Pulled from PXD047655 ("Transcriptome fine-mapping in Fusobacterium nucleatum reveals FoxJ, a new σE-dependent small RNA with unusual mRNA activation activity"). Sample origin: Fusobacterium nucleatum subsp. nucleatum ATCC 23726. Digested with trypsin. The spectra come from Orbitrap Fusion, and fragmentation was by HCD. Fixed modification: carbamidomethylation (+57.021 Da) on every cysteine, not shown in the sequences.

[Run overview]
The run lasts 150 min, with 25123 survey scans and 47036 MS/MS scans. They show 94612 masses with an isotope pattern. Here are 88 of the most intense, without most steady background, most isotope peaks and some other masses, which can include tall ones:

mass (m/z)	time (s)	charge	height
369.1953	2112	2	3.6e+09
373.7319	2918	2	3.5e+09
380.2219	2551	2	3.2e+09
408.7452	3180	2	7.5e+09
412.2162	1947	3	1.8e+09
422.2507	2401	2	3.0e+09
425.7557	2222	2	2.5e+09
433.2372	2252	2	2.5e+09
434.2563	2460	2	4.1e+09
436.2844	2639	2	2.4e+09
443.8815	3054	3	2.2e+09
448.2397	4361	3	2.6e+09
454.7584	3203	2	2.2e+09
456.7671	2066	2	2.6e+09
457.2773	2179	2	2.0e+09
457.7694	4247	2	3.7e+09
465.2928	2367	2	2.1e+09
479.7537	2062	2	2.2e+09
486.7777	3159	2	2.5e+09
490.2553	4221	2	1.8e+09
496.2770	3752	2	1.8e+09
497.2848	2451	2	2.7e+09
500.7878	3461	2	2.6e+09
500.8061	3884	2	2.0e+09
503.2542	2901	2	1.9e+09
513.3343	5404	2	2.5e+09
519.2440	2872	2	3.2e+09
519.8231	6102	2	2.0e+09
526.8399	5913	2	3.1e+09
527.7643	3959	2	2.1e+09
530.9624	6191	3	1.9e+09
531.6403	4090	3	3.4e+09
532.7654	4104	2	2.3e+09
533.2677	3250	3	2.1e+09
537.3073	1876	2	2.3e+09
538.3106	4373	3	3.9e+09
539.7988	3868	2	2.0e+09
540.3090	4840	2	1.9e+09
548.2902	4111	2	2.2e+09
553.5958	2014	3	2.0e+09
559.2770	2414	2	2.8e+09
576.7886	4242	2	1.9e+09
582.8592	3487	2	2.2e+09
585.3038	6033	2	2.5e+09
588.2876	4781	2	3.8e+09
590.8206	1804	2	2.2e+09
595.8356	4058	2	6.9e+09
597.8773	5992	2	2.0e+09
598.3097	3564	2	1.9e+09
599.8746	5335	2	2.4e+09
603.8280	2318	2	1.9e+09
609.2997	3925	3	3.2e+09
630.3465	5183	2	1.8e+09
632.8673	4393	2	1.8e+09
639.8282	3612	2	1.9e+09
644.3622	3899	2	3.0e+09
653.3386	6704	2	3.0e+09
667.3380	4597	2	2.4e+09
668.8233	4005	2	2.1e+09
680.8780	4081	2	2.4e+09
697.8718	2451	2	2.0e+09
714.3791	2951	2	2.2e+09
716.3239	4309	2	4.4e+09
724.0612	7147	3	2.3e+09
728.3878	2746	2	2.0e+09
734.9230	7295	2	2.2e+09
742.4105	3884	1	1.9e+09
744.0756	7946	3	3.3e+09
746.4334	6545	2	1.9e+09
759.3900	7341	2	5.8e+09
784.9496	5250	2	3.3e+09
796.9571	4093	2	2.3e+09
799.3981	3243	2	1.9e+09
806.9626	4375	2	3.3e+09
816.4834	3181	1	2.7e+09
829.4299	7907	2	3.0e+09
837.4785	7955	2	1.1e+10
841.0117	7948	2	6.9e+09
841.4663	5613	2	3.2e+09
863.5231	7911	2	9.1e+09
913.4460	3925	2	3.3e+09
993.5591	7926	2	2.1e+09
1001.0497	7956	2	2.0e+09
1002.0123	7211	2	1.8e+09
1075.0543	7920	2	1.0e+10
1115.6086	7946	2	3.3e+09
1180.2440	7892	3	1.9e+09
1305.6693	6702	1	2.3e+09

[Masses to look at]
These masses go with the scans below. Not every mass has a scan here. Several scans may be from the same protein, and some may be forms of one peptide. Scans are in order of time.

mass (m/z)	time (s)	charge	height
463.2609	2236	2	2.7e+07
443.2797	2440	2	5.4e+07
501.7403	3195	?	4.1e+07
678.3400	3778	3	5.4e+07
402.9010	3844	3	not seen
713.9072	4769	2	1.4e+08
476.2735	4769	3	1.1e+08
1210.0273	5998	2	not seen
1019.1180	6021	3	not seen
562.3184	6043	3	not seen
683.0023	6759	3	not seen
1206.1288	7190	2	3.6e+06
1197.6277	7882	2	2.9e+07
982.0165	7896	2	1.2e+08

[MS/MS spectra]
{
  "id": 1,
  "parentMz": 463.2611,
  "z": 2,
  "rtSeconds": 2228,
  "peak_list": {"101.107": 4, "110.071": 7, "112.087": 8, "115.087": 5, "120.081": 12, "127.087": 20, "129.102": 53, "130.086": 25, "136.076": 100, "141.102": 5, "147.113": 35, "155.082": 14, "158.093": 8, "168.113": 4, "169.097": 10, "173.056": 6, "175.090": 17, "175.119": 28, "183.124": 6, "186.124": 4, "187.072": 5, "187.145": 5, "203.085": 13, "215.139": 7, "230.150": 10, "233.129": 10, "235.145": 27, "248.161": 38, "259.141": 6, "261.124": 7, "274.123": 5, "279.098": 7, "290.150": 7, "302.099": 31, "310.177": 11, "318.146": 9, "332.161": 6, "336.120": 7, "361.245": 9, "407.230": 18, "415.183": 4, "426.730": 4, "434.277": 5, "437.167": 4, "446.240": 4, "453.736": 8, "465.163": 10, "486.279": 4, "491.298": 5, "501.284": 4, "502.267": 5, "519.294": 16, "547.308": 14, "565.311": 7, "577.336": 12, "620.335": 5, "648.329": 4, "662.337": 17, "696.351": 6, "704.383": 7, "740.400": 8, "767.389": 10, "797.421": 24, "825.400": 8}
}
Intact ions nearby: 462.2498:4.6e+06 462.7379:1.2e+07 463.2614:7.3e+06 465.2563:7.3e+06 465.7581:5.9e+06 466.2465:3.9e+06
Assignment: KGYIGPYK [99%]
Protein: Proline--tRNA ligase (proS, Q8RIE2)
Ion assignments: 101.107: a1 | 129.102: y1-H2O | 130.086: y1-NH3 | 136.076: Y immonium | 147.113: y1 | 168.113: b2-H2O | 169.097: b2-NH3 | 186.124: b2 | 310.177: y2 | 318.146: GPY internal | 332.161: b3-NH3 | 407.230: y3 | 446.240: y4-H2O | 491.298: a5 | 501.284: b5-H2O | 502.267: b5-NH3 | 519.294: b5 | 577.336: y5 | 740.400: y6 | 797.421: y7
Looks chimeric with: RAMAFATR (2+, m/z 462.25): 175.119: y1 | 565.311: y5 | 648.329: b6 | 696.351: y6 | 767.389: y7

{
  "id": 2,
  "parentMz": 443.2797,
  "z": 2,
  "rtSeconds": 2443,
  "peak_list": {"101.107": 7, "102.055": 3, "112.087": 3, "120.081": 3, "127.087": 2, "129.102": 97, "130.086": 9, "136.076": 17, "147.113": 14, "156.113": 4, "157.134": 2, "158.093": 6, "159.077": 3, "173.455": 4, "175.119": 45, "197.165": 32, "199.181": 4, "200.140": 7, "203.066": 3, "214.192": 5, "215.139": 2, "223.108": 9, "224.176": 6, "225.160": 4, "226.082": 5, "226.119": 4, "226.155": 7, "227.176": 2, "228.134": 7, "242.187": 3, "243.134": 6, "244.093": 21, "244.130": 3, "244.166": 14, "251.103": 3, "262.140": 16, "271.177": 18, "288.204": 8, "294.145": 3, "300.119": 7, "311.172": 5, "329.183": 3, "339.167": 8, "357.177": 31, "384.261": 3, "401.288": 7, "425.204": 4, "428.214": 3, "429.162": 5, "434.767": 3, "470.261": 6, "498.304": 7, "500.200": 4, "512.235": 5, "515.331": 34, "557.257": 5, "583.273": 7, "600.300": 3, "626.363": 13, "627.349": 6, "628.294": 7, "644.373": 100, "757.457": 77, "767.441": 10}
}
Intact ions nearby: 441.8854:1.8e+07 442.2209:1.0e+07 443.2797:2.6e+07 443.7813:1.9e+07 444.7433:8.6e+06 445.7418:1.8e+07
Assignment: KIENIIR [99%]
Protein: a variant or close relative of Proline--tRNA ligase (proS, Q8RIE2)
Ion assignments: 101.107: a1 | 102.055: E immonium | 112.087: R-NH3 immonium | 158.093: y1-NH3 | 175.119: y1 | 199.181: II-CO internal | 200.140: NI-CO internal | 214.192: a2 | 215.139: IE-CO internal | 224.176: b2-H2O | 225.160: b2-NH3 | 226.082: EN-H2O internal | 227.176: II internal | 228.134: NI internal | 242.187: b2 | 243.134: IE internal | 244.093: EN internal | 271.177: y2-NH3 | 288.204: y2 | 339.167: IEN-H2O internal | 357.177: IEN internal | 384.261: y3-NH3 | 401.288: y3 | 434.767: p-NH3(2+) | 470.261: IENI internal | 498.304: y4-NH3 | 515.331: y4 | 626.363: y5-H2O | 627.349: y5-NH3 | 644.373: y5 | 757.457: y6
Looks chimeric with: KPSDEAIASYDK (3+, m/z 441.89): 147.113: y1 | 226.155: b2 | 262.140: y2 | 425.204: y3 | 428.214: b4 | 512.235: y4 | 557.257: b5 | 583.273: y5 | 628.294: b6

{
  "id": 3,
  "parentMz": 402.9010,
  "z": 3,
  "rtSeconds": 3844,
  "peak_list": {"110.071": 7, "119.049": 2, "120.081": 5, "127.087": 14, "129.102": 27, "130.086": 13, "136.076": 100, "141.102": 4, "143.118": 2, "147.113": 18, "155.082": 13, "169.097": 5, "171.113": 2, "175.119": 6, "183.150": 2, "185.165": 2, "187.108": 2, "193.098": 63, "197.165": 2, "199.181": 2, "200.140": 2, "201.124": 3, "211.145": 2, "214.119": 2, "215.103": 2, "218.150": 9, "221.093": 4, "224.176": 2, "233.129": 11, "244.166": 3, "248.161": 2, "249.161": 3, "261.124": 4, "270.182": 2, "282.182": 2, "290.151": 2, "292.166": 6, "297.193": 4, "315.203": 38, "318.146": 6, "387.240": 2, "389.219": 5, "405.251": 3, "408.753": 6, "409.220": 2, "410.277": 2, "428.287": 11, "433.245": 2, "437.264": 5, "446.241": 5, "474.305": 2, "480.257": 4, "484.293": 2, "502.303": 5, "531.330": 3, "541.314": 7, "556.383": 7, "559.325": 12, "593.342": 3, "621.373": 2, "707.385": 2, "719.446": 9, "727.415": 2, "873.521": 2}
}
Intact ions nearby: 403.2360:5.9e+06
Assignment: GYIGPYKLPAK [99%]
Protein: Proline--tRNA ligase (proS, Q8RIE2)
Ion assignments: 127.087: GP-CO internal | 129.102: y1-H2O | 130.086: y1-NH3 | 136.076: Y immonium | 141.102: PA-CO internal | 143.118: IG-CO internal | 147.113: y1 | 155.082: GP internal | 169.097: PA internal | 171.113: IG internal | 183.150: LP-CO internal | 193.098: a2 | 200.140: y2-H2O | 201.124: y2-NH3 | 211.145: LP internal | 218.150: y2 | 221.093: b2 | 233.129: PY-CO internal | 261.124: PY internal | 270.182: y5-NH3(2+) | 282.182: LPA internal | 292.166: YK internal | 297.193: y3-H2O | 315.203: y3 | 318.146: GPY internal | 389.219: PYK internal | 405.251: YKL internal | 408.753: y7(2+) | 410.277: y4-H2O | 428.287: y4 | 437.264: y8(2+) | 446.241: GPYK internal | 502.303: PYKL internal | 556.383: y5 | 719.446: y6 | 873.521: y8

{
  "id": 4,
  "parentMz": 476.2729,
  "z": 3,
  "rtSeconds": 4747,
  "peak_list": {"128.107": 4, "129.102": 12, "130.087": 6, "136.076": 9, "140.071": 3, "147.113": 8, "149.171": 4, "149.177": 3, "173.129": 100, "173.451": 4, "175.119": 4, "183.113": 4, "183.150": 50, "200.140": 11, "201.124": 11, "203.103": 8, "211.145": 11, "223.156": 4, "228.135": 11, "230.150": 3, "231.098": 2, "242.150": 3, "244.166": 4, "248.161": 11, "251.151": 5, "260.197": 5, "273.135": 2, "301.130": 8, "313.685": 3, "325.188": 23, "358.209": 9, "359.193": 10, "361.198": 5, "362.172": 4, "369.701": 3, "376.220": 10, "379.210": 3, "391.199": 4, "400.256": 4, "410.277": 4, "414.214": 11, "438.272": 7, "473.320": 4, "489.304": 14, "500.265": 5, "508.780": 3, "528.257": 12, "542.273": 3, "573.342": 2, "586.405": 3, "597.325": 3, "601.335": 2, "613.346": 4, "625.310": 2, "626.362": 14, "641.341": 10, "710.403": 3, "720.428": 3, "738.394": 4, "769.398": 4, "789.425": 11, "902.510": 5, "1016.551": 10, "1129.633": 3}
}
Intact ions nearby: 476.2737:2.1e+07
Assignment: SLPINLYHIQTK [99%]
Protein: Proline--tRNA ligase (proS, Q8RIE2)
Ion assignments: 129.102: y1-H2O | 130.087: y1-NH3 | 136.076: Y immonium | 147.113: y1 | 173.129: a2 | 183.113: b2-H2O | 183.150: LP-CO internal | 200.140: IN-CO internal | 201.124: b2 | 211.145: LP internal | 223.156: HI-CO internal | 228.135: IN internal | 230.150: y2-H2O | 242.150: IQ internal | 248.161: y2 | 251.151: HI internal | 273.135: YH-CO internal | 301.130: YH internal | 313.685: y5(2+) | 325.188: PIN internal | 358.209: y3-H2O | 359.193: y3-NH3 | 376.220: y3 | 379.210: HIQ internal | 391.199: NLY internal | 414.214: LYH internal | 438.272: LPIN internal | 489.304: y4 | 500.265: y8-NH3(2+) | 508.780: y8(2+) | 528.257: NLYH internal | 542.273: YHIQ internal | 601.335: PINLY internal | 626.362: y5 | 738.394: PINLYH internal | 789.425: y6 | 902.510: y7 | 1016.551: y8 | 1129.633: y9

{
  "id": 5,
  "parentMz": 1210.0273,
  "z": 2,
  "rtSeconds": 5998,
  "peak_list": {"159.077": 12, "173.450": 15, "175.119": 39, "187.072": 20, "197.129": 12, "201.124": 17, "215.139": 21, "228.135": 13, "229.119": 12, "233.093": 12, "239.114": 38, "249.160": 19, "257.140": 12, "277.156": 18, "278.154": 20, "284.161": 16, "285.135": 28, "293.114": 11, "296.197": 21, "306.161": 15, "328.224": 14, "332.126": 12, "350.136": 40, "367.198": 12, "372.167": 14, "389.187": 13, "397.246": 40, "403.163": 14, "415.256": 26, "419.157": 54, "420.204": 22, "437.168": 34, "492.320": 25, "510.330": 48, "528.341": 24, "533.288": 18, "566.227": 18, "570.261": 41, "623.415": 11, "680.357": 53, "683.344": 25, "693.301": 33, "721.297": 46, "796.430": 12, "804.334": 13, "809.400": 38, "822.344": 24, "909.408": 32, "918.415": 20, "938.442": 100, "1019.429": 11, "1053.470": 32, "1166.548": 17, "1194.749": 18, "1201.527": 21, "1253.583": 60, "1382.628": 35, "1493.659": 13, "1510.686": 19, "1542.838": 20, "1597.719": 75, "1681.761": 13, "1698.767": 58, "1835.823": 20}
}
Assignment: DAYSFHTSQESLDEEFLNMR [99%]
Protein: Proline--tRNA ligase (proS, Q8RIE2)
Ion assignments: 159.077: a2 | 175.119: y1 | 187.072: b2 | 201.124: SL internal | 228.135: LN internal | 229.119: LD internal | 239.114: HT internal | 257.140: FH-CO internal | 285.135: FH internal | 306.161: y2 | 332.126: b3-H2O | 350.136: b3 | 372.167: SFH internal | 419.157: b4-H2O | 420.204: y3 | 437.168: b4 | 533.288: y4 | 566.227: b5-H2O | 680.357: y5 | 693.301: a6 | 721.297: b6 | 804.334: b7-H2O | 809.400: y6 | 822.344: b7 | 909.408: y15-H2O(2+) | 918.415: y15(2+) | 938.442: y7 | 1019.429: b9-H2O | 1053.470: y8 | 1166.548: y9 | 1201.527: p-NH3(2+) | 1253.583: y10 | 1382.628: y11 | 1493.659: y12-NH3 | 1510.686: y12 | 1597.719: y13 | 1698.767: y14 | 1835.823: y15

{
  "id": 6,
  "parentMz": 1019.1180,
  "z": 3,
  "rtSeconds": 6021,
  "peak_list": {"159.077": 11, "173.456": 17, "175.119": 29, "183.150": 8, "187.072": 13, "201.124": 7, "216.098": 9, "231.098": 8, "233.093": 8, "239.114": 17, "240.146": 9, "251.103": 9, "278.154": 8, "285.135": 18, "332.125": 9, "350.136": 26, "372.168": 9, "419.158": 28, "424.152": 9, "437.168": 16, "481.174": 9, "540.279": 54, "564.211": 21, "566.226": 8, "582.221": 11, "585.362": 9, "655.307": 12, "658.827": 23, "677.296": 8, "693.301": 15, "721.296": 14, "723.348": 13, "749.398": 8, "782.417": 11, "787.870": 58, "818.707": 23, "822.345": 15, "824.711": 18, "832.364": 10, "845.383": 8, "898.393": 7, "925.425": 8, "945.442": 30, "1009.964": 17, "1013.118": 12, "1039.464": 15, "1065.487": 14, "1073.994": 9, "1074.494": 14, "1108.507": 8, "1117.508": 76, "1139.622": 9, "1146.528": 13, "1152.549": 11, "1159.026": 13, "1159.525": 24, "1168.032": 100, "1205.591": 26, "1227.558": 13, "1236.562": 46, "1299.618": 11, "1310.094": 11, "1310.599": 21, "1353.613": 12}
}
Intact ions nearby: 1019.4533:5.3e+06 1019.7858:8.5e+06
Compared with scan 5, this peptide measures about 636.29 Da heavier. Recurring here: that scan's b2, b3, b4, b6, b7 and y1. Moved by the same mass, divided by the ion's charge: scan 5's y15(2+) to 1236.562 (y20(2+) here).
Assignment: DAYSFHTSQESLDEEFLNMRDTYTR [99%]
Protein: Proline--tRNA ligase (proS, Q8RIE2)
Ion assignments: 159.077: a2 | 175.119: y1 | 187.072: b2 | 201.124: SL internal | 216.098: SQ internal | 233.093: YS-H2O internal | 239.114: HT internal | 251.103: YS internal | 285.135: FH internal | 332.125: b3-H2O | 350.136: b3 | 372.168: SFH internal | 419.158: b4-H2O | 437.168: b4 | 540.279: y4 | 566.226: b5-H2O | 655.307: y5 | 658.827: y10(2+) | 693.301: a6 | 721.296: b6 | 723.348: y11(2+) | 787.870: y12(2+) | 822.345: b7 | 845.383: y13(2+) | 925.425: y7-NH3 | 945.442: y15(2+) | 1009.964: y16(2+) | 1013.118: p-H2O(3+) | 1039.464: y8-NH3 | 1065.487: y17-NH3(2+) | 1073.994: y17(2+) | 1074.494: y17(2+) 13C | 1108.507: y18-H2O(2+) | 1117.508: y18(2+) | 1152.549: y9-NH3 | 1159.026: y19-H2O(2+) | 1159.525: y19-NH3(2+) | 1168.032: y19(2+) | 1227.558: y20-H2O(2+) | 1236.562: y20(2+) | 1299.618: y10-NH3 | 1310.094: y21(2+) | 1310.599: y21(2+) 13C | 1353.613: y22(2+)

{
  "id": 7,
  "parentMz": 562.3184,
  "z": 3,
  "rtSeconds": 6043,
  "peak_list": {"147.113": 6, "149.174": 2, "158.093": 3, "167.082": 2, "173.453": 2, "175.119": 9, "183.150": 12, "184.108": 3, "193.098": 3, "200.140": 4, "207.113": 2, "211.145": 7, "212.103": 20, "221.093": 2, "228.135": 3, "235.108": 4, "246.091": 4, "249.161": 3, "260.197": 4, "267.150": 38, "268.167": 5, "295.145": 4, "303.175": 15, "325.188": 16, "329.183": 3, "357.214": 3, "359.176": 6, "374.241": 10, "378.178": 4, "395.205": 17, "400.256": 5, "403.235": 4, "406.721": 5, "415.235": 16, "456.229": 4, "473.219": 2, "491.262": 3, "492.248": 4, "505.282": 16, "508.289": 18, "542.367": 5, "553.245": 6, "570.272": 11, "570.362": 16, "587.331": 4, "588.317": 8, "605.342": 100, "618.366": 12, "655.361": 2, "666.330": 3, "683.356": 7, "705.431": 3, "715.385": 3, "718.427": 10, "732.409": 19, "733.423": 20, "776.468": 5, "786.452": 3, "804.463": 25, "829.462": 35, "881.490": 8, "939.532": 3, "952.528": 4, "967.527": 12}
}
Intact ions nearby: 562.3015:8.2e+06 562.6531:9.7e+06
Assignment: KLASGIYAYLPLGYR [99%]
Protein: Proline--tRNA ligase (proS, Q8RIE2)
Ion assignments: 158.093: y1-NH3 | 175.119: y1 | 183.150: LP-CO internal | 193.098: GY-CO internal | 207.113: YA-CO internal | 211.145: LP internal | 221.093: GY internal | 235.108: YA internal | 268.167: PLG internal | 303.175: y5(2+) | 329.183: LASG internal | 378.178: y3-NH3 | 395.205: y3 | 400.256: b4 | 491.262: y4-NH3 | 508.289: y4 | 542.367: a6 | 570.362: b6 | 588.317: y5-NH3 | 605.342: y5 | 705.431: a7 | 718.427: y6 | 733.423: b7 | 776.468: a8 | 786.452: b8-H2O | 804.463: b8 | 881.490: y7 | 939.532: a9 | 952.528: y8 | 967.527: b9

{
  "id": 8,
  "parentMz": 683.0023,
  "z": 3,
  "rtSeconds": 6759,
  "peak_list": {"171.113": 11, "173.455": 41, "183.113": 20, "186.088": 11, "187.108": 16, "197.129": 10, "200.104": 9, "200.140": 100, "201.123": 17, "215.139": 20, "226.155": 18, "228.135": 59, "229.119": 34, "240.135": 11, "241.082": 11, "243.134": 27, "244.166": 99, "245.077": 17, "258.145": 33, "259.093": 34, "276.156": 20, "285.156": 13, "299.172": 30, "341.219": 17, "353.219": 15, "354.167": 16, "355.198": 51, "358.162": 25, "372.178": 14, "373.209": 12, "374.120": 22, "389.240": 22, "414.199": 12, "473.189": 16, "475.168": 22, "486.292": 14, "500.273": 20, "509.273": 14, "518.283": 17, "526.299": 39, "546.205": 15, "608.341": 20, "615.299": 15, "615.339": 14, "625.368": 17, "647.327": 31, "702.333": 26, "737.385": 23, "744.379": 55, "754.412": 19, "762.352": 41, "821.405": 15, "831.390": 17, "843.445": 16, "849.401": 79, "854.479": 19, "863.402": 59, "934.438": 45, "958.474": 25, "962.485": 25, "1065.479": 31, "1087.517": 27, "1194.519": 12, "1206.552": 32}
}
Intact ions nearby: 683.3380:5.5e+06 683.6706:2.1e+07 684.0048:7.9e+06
Assignment: NILNAVEVEMATDEEIEK [99%]
Protein: Proline--tRNA ligase (proS, Q8RIE2)
Ion assignments: 200.140: a2 | 228.135: b2 | 258.145: y2-H2O | 276.156: y2 | 285.156: NAV internal | 299.172: LNA internal | 341.219: b3 | 354.167: EEI-H2O internal | 358.162: EVE internal | 372.178: EEI internal | 374.120: DEE internal | 389.240: y3 | 414.199: NAVE internal | 475.168: TDEE internal | 500.273: y4-H2O | 509.273: b5-NH3 | 518.283: y4 | 526.299: b5 | 608.341: b6-NH3 | 625.368: b6 | 647.327: y5 | 737.385: b7-NH3 | 754.412: b7 | 762.352: y6 | 863.402: y7 | 934.438: y8 | 958.474: y17-NH3(2+) | 1065.479: y9 | 1194.519: y10

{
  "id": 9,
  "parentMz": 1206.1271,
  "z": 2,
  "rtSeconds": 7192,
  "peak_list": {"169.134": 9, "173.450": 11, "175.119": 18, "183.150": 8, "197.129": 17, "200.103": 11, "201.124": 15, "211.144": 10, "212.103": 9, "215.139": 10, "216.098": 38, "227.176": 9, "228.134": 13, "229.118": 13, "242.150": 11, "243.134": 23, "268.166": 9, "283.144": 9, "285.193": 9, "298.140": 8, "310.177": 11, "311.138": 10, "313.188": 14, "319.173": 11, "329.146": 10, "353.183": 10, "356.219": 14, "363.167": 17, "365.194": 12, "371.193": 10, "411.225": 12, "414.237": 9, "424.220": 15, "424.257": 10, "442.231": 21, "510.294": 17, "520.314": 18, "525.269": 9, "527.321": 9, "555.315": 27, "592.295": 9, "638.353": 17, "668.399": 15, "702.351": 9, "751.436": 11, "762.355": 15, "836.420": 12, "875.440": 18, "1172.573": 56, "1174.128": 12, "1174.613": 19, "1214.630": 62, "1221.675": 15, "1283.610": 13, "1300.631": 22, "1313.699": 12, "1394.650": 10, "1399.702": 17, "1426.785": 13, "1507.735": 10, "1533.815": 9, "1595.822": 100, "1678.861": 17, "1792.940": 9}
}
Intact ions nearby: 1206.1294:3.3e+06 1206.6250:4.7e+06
Assignment: AGALELLM(ox)PVVQPAELWQESGR with an M+1 precursor [99%]
Protein: Proline--tRNA ligase (proS, Q8RIE2)
Ion assignments: 175.119: y1 | 200.103: b3 | 242.150: GAL internal | 285.193: a4 | 298.140: PAE internal | 313.188: b4 | 319.173: y3 | 356.219: LEL internal | 371.193: GALE internal | 411.225: PAEL internal | 414.237: a5 | 424.220: b5-H2O | 424.257: PVVQ internal | 442.231: b5 | 527.321: a6 | 555.315: b6 | 668.399: b7 | 751.436: b8-CH4SO | 762.355: y6 | 875.440: y7 | 1172.573: y10 | 1283.610: y11-NH3 | 1300.631: y11 | 1399.702: y12 | 1595.822: y14 | 1678.861: y15-CH4SO

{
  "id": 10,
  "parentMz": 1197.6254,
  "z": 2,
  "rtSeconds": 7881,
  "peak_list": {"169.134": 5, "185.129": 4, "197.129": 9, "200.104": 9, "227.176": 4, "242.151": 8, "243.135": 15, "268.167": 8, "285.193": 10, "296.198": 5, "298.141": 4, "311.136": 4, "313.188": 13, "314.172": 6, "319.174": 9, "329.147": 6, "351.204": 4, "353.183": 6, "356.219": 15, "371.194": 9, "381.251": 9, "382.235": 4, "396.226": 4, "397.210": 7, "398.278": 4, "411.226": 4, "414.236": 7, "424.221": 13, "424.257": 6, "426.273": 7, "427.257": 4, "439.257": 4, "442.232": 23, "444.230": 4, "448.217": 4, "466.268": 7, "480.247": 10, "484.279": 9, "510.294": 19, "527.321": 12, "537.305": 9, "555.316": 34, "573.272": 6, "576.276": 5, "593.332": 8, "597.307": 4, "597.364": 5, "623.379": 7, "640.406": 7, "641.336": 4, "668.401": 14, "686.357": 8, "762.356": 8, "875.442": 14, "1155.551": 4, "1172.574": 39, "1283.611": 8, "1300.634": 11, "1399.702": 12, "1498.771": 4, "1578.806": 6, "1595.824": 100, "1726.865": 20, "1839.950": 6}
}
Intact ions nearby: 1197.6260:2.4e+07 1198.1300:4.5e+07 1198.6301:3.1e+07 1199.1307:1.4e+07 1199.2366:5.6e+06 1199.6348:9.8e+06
Assignment: AGALELLMPVVQPAELWQESGR [99%]
Protein: Proline--tRNA ligase (proS, Q8RIE2)
Ion assignments: 169.134: PV-CO internal | 185.129: AL internal | 197.129: PV internal | 200.104: b3 | 227.176: LL internal | 242.151: GAL internal | 243.135: LE internal | 285.193: a4 | 296.198: PVV internal | 298.141: PAE internal | 313.188: b4 | 314.172: ALE internal | 319.174: y3 | 356.219: LEL internal | 371.194: GALE internal | 396.226: VQPA internal | 411.226: PAEL internal | 414.236: a5 | 424.221: b5-H2O | 424.257: PVVQ internal | 427.257: ALEL internal | 442.232: b5 | 448.217: y4 | 527.321: a6 | 537.305: b6-H2O | 555.316: b6 | 576.276: y5 | 597.307: PAELW internal | 640.406: a7 | 668.401: b7 | 762.356: y6 | 875.442: y7 | 1155.551: y10-NH3 | 1172.574: y10 | 1283.611: y11-NH3 | 1300.634: y11 | 1399.702: y12 | 1498.771: y13 | 1578.806: y14-NH3 | 1595.824: y14 | 1726.865: y15 | 1839.950: y16

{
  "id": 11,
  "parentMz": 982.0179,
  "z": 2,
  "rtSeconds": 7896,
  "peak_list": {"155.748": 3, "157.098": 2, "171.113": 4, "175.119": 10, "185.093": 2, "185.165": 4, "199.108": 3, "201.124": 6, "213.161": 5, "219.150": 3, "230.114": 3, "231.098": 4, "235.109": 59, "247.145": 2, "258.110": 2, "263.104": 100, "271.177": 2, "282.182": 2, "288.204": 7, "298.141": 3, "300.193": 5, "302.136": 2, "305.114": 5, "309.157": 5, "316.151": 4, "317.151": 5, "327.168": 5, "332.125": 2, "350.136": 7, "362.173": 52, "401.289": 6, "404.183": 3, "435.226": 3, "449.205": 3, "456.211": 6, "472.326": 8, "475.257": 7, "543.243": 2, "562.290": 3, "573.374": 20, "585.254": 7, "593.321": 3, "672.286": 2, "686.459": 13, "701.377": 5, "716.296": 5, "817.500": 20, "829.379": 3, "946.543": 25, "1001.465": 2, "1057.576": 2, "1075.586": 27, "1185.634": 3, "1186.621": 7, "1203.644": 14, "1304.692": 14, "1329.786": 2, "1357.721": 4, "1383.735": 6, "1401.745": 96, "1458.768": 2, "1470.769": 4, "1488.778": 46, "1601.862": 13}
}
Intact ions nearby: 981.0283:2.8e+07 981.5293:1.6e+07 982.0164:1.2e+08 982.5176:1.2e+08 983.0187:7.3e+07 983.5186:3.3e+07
Assignment: DFVLSPTQEEMITAIIR [99%]
Protein: Proline--tRNA ligase (proS, Q8RIE2)
Ion assignments: 157.098: SP-CO internal | 171.113: PT-CO internal | 175.119: y1 | 185.093: SP internal | 185.165: VL-CO internal | 199.108: PT internal | 201.124: LS internal | 213.161: VL internal | 219.150: FV-CO internal | 230.114: TQ internal | 235.109: a2 | 247.145: FV internal | 258.110: QE internal | 263.104: b2 | 271.177: y2-NH3 | 282.182: VLS-H2O internal | 288.204: y2 | 300.193: VLS internal | 309.157: PTQ-H2O internal | 327.168: PTQ internal | 362.173: b3 | 401.289: y3 | 456.211: PTQE internal | 472.326: y4 | 475.257: b4 | 562.290: b5 | 573.374: y5 | 585.254: PTQEE internal | 593.321: y10-H2O(2+) | 686.459: y6 | 701.377: y12(2+) | 716.296: PTQEEM internal | 817.500: y7 | 946.543: y8 | 1057.576: y9-H2O | 1075.586: y9 | 1185.634: y10-H2O | 1186.621: y10-NH3 | 1203.644: y10 | 1304.692: y11 | 1383.735: y12-H2O | 1401.745: y12 | 1470.769: y13-H2O | 1488.778: y13 | 1601.862: y14

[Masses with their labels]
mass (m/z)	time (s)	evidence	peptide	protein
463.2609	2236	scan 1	KGYIGPYK	proS
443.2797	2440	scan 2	KIENIIR	a variant or close relative of proS
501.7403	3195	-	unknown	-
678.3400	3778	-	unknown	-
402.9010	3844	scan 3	GYIGPYKLPAK	proS
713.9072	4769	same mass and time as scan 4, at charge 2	SLPINLYHIQTK	proS
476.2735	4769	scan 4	SLPINLYHIQTK	proS
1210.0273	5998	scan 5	DAYSFHTSQESLDEEFLNMR	proS
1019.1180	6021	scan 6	DAYSFHTSQESLDEEFLNMRDTYTR	proS
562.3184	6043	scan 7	KLASGIYAYLPLGYR	proS
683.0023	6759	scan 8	NILNAVEVEMATDEEIEK	proS
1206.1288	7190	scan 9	AGALELLM(ox)PVVQPAELWQESGR with an M+1 precursor	proS
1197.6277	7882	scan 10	AGALELLMPVVQPAELWQESGR	proS
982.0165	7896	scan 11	DFVLSPTQEEMITAIIR	proS

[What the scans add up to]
- Scans 1, 2, 3, 4, 5, 6, 7, 8, 9, 10 and 11: 10 peptides of Proline--tRNA ligase (proS, Q8RIE2) or of its close relatives.